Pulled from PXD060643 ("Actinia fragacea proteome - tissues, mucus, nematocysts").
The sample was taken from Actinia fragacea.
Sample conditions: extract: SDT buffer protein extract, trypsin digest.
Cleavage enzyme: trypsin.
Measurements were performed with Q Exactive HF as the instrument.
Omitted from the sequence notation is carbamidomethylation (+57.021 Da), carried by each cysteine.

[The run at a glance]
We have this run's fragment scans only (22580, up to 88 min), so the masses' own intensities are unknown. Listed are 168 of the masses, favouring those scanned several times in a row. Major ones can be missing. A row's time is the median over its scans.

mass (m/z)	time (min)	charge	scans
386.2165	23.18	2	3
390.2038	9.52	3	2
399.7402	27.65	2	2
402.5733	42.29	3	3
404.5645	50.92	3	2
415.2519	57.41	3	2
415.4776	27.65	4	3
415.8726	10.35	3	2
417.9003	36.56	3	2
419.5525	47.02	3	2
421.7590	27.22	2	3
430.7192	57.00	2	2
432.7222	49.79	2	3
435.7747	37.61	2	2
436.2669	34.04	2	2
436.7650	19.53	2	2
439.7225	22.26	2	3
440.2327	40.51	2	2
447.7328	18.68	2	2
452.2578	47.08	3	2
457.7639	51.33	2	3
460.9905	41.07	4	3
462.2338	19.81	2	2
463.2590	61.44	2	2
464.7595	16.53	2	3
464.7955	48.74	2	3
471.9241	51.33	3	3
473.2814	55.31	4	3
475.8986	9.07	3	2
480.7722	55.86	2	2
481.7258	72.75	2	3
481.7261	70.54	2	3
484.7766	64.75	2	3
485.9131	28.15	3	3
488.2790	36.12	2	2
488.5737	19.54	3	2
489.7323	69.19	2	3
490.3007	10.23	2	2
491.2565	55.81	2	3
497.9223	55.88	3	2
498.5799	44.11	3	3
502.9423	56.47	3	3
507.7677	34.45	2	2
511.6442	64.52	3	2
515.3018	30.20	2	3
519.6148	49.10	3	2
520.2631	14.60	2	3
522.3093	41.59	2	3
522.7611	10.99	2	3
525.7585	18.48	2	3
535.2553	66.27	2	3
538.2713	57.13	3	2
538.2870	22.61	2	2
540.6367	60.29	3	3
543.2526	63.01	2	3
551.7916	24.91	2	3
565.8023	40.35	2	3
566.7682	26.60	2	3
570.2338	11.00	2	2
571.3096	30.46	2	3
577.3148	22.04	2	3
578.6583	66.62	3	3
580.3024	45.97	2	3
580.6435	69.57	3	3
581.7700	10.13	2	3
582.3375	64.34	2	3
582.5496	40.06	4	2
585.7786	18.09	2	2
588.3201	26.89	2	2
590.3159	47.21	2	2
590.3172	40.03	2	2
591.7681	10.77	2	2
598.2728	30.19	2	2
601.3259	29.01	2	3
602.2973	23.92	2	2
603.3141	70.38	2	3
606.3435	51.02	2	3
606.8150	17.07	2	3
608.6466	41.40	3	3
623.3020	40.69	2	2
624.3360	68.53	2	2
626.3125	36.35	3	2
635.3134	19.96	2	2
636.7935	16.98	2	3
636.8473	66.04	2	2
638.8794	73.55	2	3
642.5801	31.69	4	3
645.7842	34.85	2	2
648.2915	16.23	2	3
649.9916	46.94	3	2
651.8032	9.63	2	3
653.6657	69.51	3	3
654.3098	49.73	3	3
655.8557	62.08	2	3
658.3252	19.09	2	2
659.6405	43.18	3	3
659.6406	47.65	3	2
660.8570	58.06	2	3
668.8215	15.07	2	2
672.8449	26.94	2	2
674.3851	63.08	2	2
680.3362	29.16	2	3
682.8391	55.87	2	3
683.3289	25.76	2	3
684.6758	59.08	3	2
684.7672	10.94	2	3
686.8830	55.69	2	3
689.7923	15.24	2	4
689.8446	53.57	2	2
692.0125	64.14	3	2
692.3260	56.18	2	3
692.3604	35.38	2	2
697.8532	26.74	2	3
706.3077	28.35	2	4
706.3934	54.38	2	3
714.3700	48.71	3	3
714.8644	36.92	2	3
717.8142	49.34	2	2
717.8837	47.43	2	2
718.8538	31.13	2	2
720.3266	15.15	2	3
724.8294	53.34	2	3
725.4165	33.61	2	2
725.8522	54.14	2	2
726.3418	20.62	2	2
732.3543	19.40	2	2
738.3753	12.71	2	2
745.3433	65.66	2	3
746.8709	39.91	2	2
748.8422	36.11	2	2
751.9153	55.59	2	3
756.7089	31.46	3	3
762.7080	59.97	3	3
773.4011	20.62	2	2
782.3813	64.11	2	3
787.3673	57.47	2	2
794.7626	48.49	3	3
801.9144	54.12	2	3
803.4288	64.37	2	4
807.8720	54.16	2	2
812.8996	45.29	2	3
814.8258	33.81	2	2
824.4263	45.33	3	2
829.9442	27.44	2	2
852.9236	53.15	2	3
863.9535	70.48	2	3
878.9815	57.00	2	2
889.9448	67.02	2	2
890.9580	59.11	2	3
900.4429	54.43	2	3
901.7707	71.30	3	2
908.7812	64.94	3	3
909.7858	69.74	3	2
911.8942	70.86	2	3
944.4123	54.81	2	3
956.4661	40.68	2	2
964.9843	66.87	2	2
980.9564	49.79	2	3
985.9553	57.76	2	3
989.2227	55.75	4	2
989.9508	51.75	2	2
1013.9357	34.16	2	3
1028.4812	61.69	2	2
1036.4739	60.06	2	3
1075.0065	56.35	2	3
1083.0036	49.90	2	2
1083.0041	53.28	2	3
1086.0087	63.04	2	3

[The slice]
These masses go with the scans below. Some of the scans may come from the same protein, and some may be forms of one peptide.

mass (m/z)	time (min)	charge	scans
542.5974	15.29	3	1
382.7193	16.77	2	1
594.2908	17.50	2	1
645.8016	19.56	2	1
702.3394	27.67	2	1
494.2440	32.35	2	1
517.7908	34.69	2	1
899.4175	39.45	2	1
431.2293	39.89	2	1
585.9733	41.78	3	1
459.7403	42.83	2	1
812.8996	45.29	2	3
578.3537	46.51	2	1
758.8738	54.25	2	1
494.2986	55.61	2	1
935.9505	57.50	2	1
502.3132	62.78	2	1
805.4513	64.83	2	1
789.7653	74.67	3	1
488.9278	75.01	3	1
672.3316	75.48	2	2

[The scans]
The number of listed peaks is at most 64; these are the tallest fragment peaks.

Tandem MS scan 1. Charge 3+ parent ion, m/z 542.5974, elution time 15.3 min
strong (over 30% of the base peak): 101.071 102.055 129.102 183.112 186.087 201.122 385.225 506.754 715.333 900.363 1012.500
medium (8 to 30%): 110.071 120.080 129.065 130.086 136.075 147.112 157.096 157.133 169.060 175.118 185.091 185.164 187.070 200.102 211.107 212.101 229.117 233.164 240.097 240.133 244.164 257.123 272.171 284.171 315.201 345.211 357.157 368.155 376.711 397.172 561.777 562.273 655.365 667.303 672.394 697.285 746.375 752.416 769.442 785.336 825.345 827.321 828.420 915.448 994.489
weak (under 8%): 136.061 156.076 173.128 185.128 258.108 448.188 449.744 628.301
ID: unassigned

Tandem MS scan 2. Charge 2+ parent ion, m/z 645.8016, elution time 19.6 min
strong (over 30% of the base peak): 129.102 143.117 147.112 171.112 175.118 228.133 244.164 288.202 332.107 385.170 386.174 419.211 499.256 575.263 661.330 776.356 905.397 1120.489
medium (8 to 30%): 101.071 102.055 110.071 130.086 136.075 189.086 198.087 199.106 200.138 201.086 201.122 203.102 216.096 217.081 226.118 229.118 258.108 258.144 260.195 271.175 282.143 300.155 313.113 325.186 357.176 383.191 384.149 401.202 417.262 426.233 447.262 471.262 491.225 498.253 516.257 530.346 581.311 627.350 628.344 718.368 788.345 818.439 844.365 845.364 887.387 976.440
ID: AVGSAEN[Deamidated]GLSCPK, probability 99%
Annotation: imm E at 102.06; y1-H2O at 129.10; y1-NH3 at 130.09; a2 at 143.12; y1 at 147.11; b2 at 171.11; internal GSA-H2O at 198.09; a3 at 200.14; internal GSA at 216.10; b3 at 228.13; y2 at 244.16; internal GLS at 258.14; y4 at 491.23; y6 at 661.33; y7 at 776.36; y8-H2O at 887.39; y8 at 905.40; y9 at 976.44; y11 at 1120.49

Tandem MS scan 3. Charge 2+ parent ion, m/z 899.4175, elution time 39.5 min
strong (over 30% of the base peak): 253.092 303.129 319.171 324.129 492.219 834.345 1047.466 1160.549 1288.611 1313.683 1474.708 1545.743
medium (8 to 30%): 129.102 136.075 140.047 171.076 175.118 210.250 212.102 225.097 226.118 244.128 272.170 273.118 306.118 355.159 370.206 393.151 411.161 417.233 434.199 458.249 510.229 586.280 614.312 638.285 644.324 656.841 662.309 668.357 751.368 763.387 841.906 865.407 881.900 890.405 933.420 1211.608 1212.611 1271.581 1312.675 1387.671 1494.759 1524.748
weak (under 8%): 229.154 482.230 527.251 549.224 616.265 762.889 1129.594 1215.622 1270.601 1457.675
ID: DHASVQLNVGDIDDSGR, probability 99%
Annotation: y1 at 175.12; a2 at 225.10; b2 at 253.09; b3-H2O at 306.12; y3 at 319.17; b3 at 324.13; b4-H2O at 393.15; b4 at 411.16; y4 at 434.20; b5-H2O at 492.22; b5 at 510.23; y5 at 549.22; b6 at 638.29; y6 at 662.31; b7 at 751.37; y16²⁺ at 841.91; b8 at 865.41; precursor-H2O²⁺ at 890.41; y9 at 933.42; y10 at 1047.47; y11 at 1160.55; y12-H2O at 1270.60; y12-NH3 at 1271.58; y12 at 1288.61; y13 at 1387.67; y14-NH3 at 1457.68; y14 at 1474.71; y15 at 1545.74

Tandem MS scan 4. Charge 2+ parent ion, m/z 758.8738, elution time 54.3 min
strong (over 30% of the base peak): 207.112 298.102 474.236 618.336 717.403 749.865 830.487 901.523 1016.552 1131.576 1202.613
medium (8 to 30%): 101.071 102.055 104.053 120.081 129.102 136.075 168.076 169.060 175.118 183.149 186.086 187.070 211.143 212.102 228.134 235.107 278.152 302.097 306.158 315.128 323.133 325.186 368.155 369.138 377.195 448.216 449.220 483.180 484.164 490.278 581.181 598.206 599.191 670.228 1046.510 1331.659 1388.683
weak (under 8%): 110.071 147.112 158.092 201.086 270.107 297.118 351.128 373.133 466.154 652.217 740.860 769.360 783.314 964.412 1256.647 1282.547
ID: QGEADDALVQIAMR, probability 99%
Annotation: a1 at 101.07; imm E at 102.06; imm M at 104.05; a2 at 158.09; b2-H2O at 168.08; b2-NH3 at 169.06; y1 at 175.12; b2 at 186.09; internal GE at 187.07; internal EA at 201.09; internal VQ at 228.13; b3-H2O at 297.12; b3-NH3 at 298.10; internal ADD at 302.10; y2 at 306.16; b3 at 315.13; b4-H2O at 368.16; b4-NH3 at 369.14; internal GEAD at 373.13; y3 at 377.20; b5-H2O at 483.18; b5-NH3 at 484.16; y4 at 490.28; b6-H2O at 598.21; b6-NH3 at 599.19; y5 at 618.34; b7-NH3 at 670.23; y6 at 717.40; precursor-H2O²⁺ at 749.87; b8-NH3 at 783.31; y7 at 830.49; y8 at 901.52; y9 at 1016.55; y10 at 1131.58; y11 at 1202.61; y12 at 1331.66; y13 at 1388.68

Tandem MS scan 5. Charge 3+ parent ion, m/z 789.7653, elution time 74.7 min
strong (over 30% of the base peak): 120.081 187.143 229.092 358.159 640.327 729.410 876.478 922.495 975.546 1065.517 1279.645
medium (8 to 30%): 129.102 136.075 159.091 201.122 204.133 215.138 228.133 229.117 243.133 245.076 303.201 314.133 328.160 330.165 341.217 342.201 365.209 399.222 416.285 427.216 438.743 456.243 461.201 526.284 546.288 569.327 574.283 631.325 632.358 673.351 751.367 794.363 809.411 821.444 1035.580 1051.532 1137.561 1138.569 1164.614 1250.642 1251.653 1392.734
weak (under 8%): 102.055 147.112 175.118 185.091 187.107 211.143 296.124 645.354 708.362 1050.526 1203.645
ID: no confident match

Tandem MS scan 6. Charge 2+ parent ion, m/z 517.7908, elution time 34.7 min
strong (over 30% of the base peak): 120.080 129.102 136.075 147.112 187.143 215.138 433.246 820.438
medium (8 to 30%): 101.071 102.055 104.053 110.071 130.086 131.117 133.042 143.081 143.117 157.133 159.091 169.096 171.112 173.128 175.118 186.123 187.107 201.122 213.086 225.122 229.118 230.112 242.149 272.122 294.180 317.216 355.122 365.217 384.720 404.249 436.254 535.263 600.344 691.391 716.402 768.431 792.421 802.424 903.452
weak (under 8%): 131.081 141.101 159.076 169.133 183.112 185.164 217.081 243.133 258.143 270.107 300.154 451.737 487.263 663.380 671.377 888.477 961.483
ID: LQENLAAFK with an M+1 precursor, probability 99%
Annotation: imm Q at 101.07; imm E at 102.06; imm F at 120.08; y1-H2O at 129.10; y1-NH3 at 130.09; y1 at 147.11; b2-NH3 at 225.12; b2 at 242.15; y2 at 294.18; y3 at 365.22; y4 at 436.25; y8-H2O²⁺ at 451.74; y6 at 663.38; y7 at 792.42; y8-NH3 at 903.45

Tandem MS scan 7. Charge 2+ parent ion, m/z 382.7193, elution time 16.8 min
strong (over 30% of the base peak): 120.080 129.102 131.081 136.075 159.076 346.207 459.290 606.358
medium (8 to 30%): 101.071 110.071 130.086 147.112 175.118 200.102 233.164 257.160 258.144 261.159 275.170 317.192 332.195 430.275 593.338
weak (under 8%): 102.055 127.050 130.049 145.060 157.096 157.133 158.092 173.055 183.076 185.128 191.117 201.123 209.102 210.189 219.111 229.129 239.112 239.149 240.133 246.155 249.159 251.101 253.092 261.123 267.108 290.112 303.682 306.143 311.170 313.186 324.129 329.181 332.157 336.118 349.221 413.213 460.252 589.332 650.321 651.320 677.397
ID: SAVFVNK, probability 65%
Annotation: imm F at 120.08; y1-H2O at 129.10; y1-NH3 at 130.09; a2 at 131.08; y1 at 147.11; b2 at 159.08; b3-H2O at 240.13; b3 at 258.14; y5²⁺ at 303.68; internal VFVN at 460.25; y5-NH3 at 589.33; y5 at 606.36; y6 at 677.40

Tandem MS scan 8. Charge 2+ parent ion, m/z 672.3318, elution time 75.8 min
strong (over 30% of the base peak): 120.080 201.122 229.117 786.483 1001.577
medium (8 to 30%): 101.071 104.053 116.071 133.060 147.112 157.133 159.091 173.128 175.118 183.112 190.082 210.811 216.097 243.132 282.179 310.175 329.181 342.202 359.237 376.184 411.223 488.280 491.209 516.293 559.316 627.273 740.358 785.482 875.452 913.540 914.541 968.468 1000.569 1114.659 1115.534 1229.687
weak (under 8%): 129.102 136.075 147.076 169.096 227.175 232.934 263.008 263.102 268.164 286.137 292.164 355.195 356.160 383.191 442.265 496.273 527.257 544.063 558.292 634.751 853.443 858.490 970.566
ID: DIFDIIGMEYK, probability 99%
Annotation: imm M at 104.05; imm F at 120.08; y1-H2O at 129.10; imm Y at 136.08; y1 at 147.11; a2 at 201.12; b2 at 229.12; y2-H2O at 292.16; y2 at 310.18; internal DII at 342.20; b3 at 376.18; b4 at 491.21; y5 at 627.27; y6 at 740.36; y7 at 853.44; y8 at 968.47; y9 at 1115.53

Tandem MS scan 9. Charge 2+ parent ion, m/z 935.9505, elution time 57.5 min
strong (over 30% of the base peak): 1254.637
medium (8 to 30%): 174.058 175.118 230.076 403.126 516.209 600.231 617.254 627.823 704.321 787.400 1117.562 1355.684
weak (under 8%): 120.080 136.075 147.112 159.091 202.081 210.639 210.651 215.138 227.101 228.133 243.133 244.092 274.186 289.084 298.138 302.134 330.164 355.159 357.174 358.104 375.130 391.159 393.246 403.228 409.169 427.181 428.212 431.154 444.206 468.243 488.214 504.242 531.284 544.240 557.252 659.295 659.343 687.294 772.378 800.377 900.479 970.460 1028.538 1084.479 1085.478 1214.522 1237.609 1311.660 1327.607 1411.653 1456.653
ID: [Acetyl]-MDNLTPEQIQQQEVR, probability 99%
Annotation: b1 at 174.06; y1 at 175.12; internal DN-CO at 202.08; internal LT at 215.14; internal PE at 227.10; internal NL at 228.13; internal DN at 230.08; y2 at 274.19; b2 at 289.08; internal PEQ at 355.16; internal QEV at 357.17; a3 at 375.13; b3 at 403.13; y3 at 403.23; internal DNLT at 444.21; internal PEQI at 468.24; a4 at 488.21; b4 at 516.21; y4 at 531.28; b5-NH3 at 600.23; b5 at 617.25; y10²⁺ at 627.82; y5 at 659.34; y6 at 787.40; y7 at 900.48; y8 at 1028.54; y10-NH3 at 1237.61; y10 at 1254.64; y11 at 1355.68

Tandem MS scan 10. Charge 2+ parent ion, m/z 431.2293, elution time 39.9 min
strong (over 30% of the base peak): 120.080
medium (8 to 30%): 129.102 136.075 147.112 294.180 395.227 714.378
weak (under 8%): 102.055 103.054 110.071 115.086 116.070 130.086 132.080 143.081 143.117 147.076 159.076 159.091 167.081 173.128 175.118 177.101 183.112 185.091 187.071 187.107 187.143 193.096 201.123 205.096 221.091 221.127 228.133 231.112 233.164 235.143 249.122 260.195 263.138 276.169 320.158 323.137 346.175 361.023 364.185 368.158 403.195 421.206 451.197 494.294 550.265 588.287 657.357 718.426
ID: FGYVTFK, probability 99%
Annotation: imm F at 120.08; y1-H2O at 129.10; y1-NH3 at 130.09; imm Y at 136.08; y1 at 147.11; internal VT-CO at 173.13; a2 at 177.10; internal VT-H2O at 183.11; internal GY-CO at 193.10; internal VT at 201.12; b2 at 205.10; internal GY at 221.09; internal TF-CO at 221.13; internal TF-H2O at 231.11; internal YV-CO at 235.14; internal TF at 249.12; internal YV at 263.14; y2-H2O at 276.17; y2 at 294.18; internal GYV at 320.16; internal YVT-H2O at 346.18; internal YVT at 364.19; b3 at 368.16; y3 at 395.23; internal GYVT at 421.21; y4 at 494.29; b5-H2O at 550.27; y5 at 657.36; y6 at 714.38

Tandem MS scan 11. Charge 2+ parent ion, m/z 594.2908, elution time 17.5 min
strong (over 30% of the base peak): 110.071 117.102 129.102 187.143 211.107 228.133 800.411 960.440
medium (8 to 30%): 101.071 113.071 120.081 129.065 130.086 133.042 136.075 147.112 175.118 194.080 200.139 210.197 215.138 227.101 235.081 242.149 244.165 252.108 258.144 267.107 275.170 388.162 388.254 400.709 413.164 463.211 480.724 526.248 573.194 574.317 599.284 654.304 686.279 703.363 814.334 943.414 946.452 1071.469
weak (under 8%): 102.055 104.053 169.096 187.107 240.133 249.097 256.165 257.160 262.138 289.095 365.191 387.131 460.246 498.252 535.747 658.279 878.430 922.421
ID: VQCPEGELQK, probability 99%
Annotation: imm Q at 101.07; imm E at 102.06; y1-H2O at 129.10; y1-NH3 at 130.09; imm C(cam) at 133.04; y1 at 147.11; a2 at 200.14; b2-NH3 at 211.11; internal PE at 227.10; b2 at 228.13; internal LQ at 242.15; y2-H2O at 257.16; y2-NH3 at 258.14; y2 at 275.17; internal QC at 289.10; internal CPE at 387.13; b3 at 388.16; y3 at 388.25; y7²⁺ at 400.71; internal PEGE at 413.16; y8²⁺ at 480.72; internal PEGEL at 526.25; y9-H2O²⁺ at 535.75; y5 at 574.32; internal PEGELQ at 654.30; y6 at 703.36; y7 at 800.41; y8-NH3 at 943.41; y8 at 960.44; y9-NH3 at 1071.47

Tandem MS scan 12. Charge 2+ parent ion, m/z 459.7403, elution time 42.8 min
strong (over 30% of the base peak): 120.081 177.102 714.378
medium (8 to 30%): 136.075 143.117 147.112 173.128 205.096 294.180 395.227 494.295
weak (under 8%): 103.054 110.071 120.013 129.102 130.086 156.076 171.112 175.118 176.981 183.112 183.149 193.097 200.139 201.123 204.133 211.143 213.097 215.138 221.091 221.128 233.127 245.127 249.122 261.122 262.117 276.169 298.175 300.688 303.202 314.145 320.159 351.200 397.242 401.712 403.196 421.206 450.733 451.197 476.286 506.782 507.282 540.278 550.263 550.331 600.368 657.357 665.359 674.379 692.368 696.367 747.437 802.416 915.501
Relative to scan 10, this peptide measures about 57.02 Da heavier. Recurring here: scan 10's y1, y2, y3, y4, y5 and y6. Moved by the same mass: scan 10's b2 to 262.12 (b3 here).
ID: GFGYVTFK, probability 99%
Annotation: imm F at 120.08; y1-H2O at 129.10; y1-NH3 at 130.09; imm Y at 136.08; y1 at 147.11; internal VT-CO at 173.13; a2 at 177.10; internal VT-H2O at 183.11; internal GY-CO at 193.10; internal VT at 201.12; b2 at 205.10; internal GY at 221.09; internal TF-CO at 221.13; internal TF at 249.12; b3 at 262.12; y2-H2O at 276.17; y2 at 294.18; internal GYV at 320.16; y3 at 395.23; internal GYVT at 421.21; precursor-H2O²⁺ at 450.73; y4-H2O at 476.29; y4 at 494.30; y5 at 657.36; y6-H2O at 696.37; y6 at 714.38

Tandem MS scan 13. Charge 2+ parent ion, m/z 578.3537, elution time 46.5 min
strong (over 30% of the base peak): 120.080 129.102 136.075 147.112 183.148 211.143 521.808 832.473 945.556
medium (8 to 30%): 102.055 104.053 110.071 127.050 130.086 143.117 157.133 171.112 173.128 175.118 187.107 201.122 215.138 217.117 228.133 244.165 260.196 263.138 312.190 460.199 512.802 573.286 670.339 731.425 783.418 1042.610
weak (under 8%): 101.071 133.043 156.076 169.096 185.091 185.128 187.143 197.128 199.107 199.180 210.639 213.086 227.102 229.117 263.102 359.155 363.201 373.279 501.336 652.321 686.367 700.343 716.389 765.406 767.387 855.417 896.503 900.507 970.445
ID: LPLTTEQILK, probability 99%
Annotation: imm Q at 101.07; imm E at 102.06; y1-H2O at 129.10; y1-NH3 at 130.09; y1 at 147.11; a2 at 183.15; internal LT-CO at 187.14; internal LT-H2O at 197.13; b2 at 211.14; internal LT at 215.14; y2 at 260.20; internal PLT at 312.19; internal TEQ at 359.16; y3 at 373.28; internal TTEQ at 460.20; y4 at 501.34; y9-H2O²⁺ at 512.80; y9²⁺ at 521.81; internal PLTTEQ at 670.34; y6 at 731.43; b7-H2O at 765.41; b7 at 783.42; y7 at 832.47; b8 at 896.50; y8 at 945.56; y9 at 1042.61

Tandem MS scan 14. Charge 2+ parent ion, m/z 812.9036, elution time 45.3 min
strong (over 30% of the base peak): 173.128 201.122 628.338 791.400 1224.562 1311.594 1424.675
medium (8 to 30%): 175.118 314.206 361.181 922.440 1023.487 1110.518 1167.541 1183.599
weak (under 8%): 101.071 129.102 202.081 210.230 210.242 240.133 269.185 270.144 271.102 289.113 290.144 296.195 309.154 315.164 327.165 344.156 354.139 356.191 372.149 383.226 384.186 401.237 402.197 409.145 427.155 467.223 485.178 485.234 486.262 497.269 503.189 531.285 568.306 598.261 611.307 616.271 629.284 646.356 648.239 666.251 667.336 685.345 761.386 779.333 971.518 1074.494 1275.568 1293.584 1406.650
ID: LSLSPNMNTYLTDR, probability 80%; alternatively LSLSNPMNTYLTDR, probability 10%
The peaks leave doubt about the order of one residue pair.
Annotation, assuming the first: a2 at 173.13; y1 at 175.12; b2 at 201.12; y2 at 290.14; b3-H2O at 296.20; b3 at 314.21; b4-H2O at 383.23; b4 at 401.24; y4-H2O at 486.26; y5 at 667.34; y10 at 1224.56; y11-H2O at 1293.58; y11 at 1311.59; y12 at 1424.68

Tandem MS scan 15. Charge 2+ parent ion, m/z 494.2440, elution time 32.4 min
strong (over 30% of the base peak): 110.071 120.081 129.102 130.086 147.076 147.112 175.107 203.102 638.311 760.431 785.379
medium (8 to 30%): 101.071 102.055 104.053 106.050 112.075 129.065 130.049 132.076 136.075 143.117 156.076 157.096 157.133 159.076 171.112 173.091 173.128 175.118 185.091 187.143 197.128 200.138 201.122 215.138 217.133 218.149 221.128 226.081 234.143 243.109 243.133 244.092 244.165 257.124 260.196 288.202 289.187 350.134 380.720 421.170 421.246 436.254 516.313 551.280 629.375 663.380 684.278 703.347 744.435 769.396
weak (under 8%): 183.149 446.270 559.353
ID: TTFSDFAAK, probability 99%
Annotation: imm F at 120.08; y1-H2O at 129.10; y1-NH3 at 130.09; y1 at 147.11; a2 at 175.11; b2-H2O at 185.09; y2-H2O at 200.14; y2-NH3 at 201.12; b2 at 203.10; y2 at 218.15; y3 at 289.19; internal FSD at 350.13; internal SDFA at 421.17; y4 at 436.25; y5 at 551.28; y6 at 638.31; y7 at 785.38

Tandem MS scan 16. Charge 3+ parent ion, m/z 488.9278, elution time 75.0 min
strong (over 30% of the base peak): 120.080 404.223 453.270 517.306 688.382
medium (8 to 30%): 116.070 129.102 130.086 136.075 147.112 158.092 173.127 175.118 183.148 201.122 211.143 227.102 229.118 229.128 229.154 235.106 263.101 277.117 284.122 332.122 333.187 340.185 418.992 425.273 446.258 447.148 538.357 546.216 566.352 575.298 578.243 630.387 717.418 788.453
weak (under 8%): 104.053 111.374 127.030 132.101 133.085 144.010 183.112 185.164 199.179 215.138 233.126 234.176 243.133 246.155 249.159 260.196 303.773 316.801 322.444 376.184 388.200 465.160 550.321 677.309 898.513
ID: IDFDSVASIIASAR, probability 99%
Annotation: imm F at 120.08; y1-NH3 at 158.09; y1 at 175.12; a2 at 201.12; b2 at 229.12; y2-NH3 at 229.13; internal DF-CO at 235.11; y2 at 246.16; internal DF at 263.10; y3 at 333.19; b3 at 376.18; y4 at 404.22; internal DFDS at 465.16; y5 at 517.31; b5 at 578.24; y6 at 630.39; b6 at 677.31; y7 at 717.42; y8 at 788.45

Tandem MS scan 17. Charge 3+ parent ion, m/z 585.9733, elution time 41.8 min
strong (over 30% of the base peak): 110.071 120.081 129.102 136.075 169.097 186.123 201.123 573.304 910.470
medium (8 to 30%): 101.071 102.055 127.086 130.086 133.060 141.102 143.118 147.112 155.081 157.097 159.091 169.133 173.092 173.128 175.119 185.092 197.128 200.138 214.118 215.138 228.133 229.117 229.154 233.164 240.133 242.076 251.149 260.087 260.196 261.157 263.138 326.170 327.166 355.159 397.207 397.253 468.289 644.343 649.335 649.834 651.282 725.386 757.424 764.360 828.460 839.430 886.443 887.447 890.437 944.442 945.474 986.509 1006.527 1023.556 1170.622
ID: NVDGSIFIANQEAHIK, probability 99%
Annotation: imm Q at 101.07; imm E at 102.06; imm H at 110.07; imm F at 120.08; y1-H2O at 129.10; y1-NH3 at 130.09; y1 at 147.11; a2 at 186.12; b2 at 214.12; internal DGS-H2O at 242.08; internal DGS at 260.09; y2 at 260.20; y3 at 397.25; y4 at 468.29; y6 at 725.39; y7 at 839.43; y8 at 910.47; y9-NH3 at 1006.53; y9 at 1023.56; y10 at 1170.62

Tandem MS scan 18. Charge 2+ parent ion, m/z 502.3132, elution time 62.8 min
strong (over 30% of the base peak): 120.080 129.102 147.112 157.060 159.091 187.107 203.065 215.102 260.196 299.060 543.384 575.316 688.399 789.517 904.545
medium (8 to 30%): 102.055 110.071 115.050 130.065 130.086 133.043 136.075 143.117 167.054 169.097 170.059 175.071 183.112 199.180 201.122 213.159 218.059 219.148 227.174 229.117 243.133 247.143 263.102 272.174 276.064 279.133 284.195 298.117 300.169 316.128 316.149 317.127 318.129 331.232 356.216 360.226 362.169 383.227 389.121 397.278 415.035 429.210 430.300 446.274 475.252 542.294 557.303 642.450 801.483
ID: VDFVLVALK, probability 99%
Annotation: imm F at 120.08; y1-H2O at 129.10; y1-NH3 at 130.09; y1 at 147.11; a2 at 187.11; b2 at 215.10; y2 at 260.20; internal LVA at 284.20; y3 at 331.23; internal FVL at 360.23; b3 at 362.17; internal LVAL at 397.28; y4 at 430.30; internal DFVL at 475.25; y5 at 543.38; y6 at 642.45; y7 at 789.52; y8 at 904.55

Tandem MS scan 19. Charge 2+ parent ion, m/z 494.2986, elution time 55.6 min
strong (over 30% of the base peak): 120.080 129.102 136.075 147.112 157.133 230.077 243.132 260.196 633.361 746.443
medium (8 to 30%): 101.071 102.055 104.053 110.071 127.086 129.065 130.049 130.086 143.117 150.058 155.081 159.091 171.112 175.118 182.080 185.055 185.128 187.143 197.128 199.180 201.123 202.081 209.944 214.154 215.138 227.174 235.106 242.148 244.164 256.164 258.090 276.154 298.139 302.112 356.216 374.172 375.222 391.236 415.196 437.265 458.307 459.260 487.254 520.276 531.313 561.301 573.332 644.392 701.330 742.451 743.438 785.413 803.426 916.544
ID: AGIILEMIK, probability 99%
Annotation: a2 at 101.07; imm E at 102.06; imm M at 104.05; b2 at 129.07; y1-H2O at 129.10; y1-NH3 at 130.09; y1 at 147.11; a3 at 214.15; b3 at 242.15; y2 at 260.20; internal ILE at 356.22; internal LEM at 374.17; y3 at 391.24; internal ILEM at 487.25; y4 at 520.28; y5 at 633.36; y6 at 746.44; y8 at 916.54

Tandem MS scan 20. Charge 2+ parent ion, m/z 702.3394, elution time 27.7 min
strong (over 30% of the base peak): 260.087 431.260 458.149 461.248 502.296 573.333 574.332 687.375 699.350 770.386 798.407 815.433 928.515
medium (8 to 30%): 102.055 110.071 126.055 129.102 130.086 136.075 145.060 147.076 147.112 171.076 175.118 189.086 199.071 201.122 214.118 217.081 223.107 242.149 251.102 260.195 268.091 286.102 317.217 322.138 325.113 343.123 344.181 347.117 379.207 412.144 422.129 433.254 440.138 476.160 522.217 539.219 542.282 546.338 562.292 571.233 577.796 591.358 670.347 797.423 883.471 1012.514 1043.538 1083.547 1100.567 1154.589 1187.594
ID: no reliable match

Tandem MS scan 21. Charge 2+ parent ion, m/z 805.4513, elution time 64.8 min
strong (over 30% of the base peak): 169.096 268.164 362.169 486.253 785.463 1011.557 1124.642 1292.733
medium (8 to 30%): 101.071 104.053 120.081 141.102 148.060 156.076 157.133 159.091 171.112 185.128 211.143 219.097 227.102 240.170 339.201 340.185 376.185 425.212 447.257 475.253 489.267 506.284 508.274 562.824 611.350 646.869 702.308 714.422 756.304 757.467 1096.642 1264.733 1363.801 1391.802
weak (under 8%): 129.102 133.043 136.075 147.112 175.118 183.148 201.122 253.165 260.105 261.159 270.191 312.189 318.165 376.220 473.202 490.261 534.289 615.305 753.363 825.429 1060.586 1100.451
ID: IRPSFLAPELPAVAE, probability 99%
Annotation: imm F at 120.08; internal AP-CO at 141.10; y1 at 148.06; internal LA-CO at 157.13; internal AP at 169.10; internal AV at 171.11; internal LP-CO at 183.15; internal LA at 185.13; internal LP at 211.14; y2 at 219.10; internal PE at 227.10; b2-NH3 at 253.17; internal FL at 261.16; internal PAV at 268.16; b2 at 270.19; y3 at 318.17; internal PAVA at 339.20; internal PEL at 340.19; y5 at 486.25; b9²⁺ at 506.28; internal PELPA at 508.27; b10²⁺ at 562.82; b11²⁺ at 611.35; b12²⁺ at 646.87; b6 at 714.42; a7 at 757.47; b7 at 785.46; y8 at 825.43; b9 at 1011.56; a10 at 1096.64; b10 at 1124.64; a12 at 1264.73; b12 at 1292.73; a13 at 1363.80; b13 at 1391.80

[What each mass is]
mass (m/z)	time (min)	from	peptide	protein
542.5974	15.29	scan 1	unknown	-
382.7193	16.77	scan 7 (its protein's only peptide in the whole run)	SAVFVNK (uncertain)	Uncharacterized protein LOC116307977 (A0A6P8JC20), if the peptide is right (rests on one peptide)
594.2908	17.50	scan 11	VQCPEGELQK	RuvB-like helicase (A0A6P8H128)
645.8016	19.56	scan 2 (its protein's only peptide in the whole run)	AVGSAEN[Deamidated]GLSCPK	Ficolin-2-like (A0A6P8I1D3) (rests on one peptide)
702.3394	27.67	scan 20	unknown	-
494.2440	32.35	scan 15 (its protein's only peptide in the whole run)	TTFSDFAAK	Transcription elongation regulator 1-like (A0A6P8J5J5) (rests on one peptide)
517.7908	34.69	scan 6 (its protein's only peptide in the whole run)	LQENLAAFK with an M+1 precursor	DNA polymerase epsilon subunit 3 (A0A6P8IX46) (rests on one peptide)
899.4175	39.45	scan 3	DHASVQLNVGDIDDSGR	40S ribosomal protein S21 (A0A6P8HPF4)
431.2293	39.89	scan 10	FGYVTFK	Heterogeneous nuclear ribonucleoprotein A1-like (A0A6P8HM69)
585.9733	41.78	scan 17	NVDGSIFIANQEAHIK	Eukaryotic translation initiation factor 3 subunit K (A0A6P8HDM7)
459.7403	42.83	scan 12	GFGYVTFK	Heterogeneous nuclear ribonucleoprotein A1-like (A0A6P8HM69)
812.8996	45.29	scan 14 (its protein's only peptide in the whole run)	LSLSPNMNTYLTDR (uncertain)	Allatostatin-A receptor-like (A0A6P8I1X3), if the peptide is right (rests on one peptide)
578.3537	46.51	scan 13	LPLTTEQILK	Apoptotic chromatin condensation inducer in the nucleus-like isoform X1 (A0A6P8H7U3)
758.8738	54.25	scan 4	QGEADDALVQIAMR	40S ribosomal protein S21 (A0A6P8HPF4)
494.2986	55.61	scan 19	AGIILEMIK	RuvB-like helicase (A0A6P8H128)
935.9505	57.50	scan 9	[Acetyl]-MDNLTPEQIQQQEVR	Mitochondrial import inner membrane translocase subunit (A0A6P8IXK9)
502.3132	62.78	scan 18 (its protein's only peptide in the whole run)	VDFVLVALK	Anoctamin (A0A6P8J5Z0) (rests on one peptide)
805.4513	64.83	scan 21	IRPSFLAPELPAVAE	Trifunctional enzyme subunit beta, mitochondrial (A0A6P8HB05)
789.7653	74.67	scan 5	unknown	-
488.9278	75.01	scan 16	IDFDSVASIIASAR	Eukaryotic translation initiation factor 3 subunit K (A0A6P8HDM7)
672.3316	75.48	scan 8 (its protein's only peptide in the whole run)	DIFDIIGMEYK	DNA polymerase (A0A6P8IMZ5) (rests on one peptide)

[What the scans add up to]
- Scans 3 and 4: 2 peptides of 40S ribosomal protein S21 (LOC116293629, A0A6P8HPF4, Actinia tenebrosa). These scans cover residues 28-44 and 61-74 of its 84 residues.
- Scans 10 and 12: 2 peptides of Heterogeneous nuclear ribonucleoprotein A1-like (LOC116292888, A0A6P8HM69, Actinia tenebrosa). These scans cover residues 52-59 of its 645 residues.
- Scans 11 and 19: 2 peptides of RuvB-like helicase (LOC116286919, A0A6P8H128, Actinia tenebrosa). These scans cover residues 55-63 and 224-233 of its 471 residues.
- Scans 16 and 17: 2 peptides of Eukaryotic translation initiation factor 3 subunit K (LOC116288081, A0A6P8HDM7, Actinia tenebrosa). These scans cover residues 180-195 and 203-216 of its 216 residues.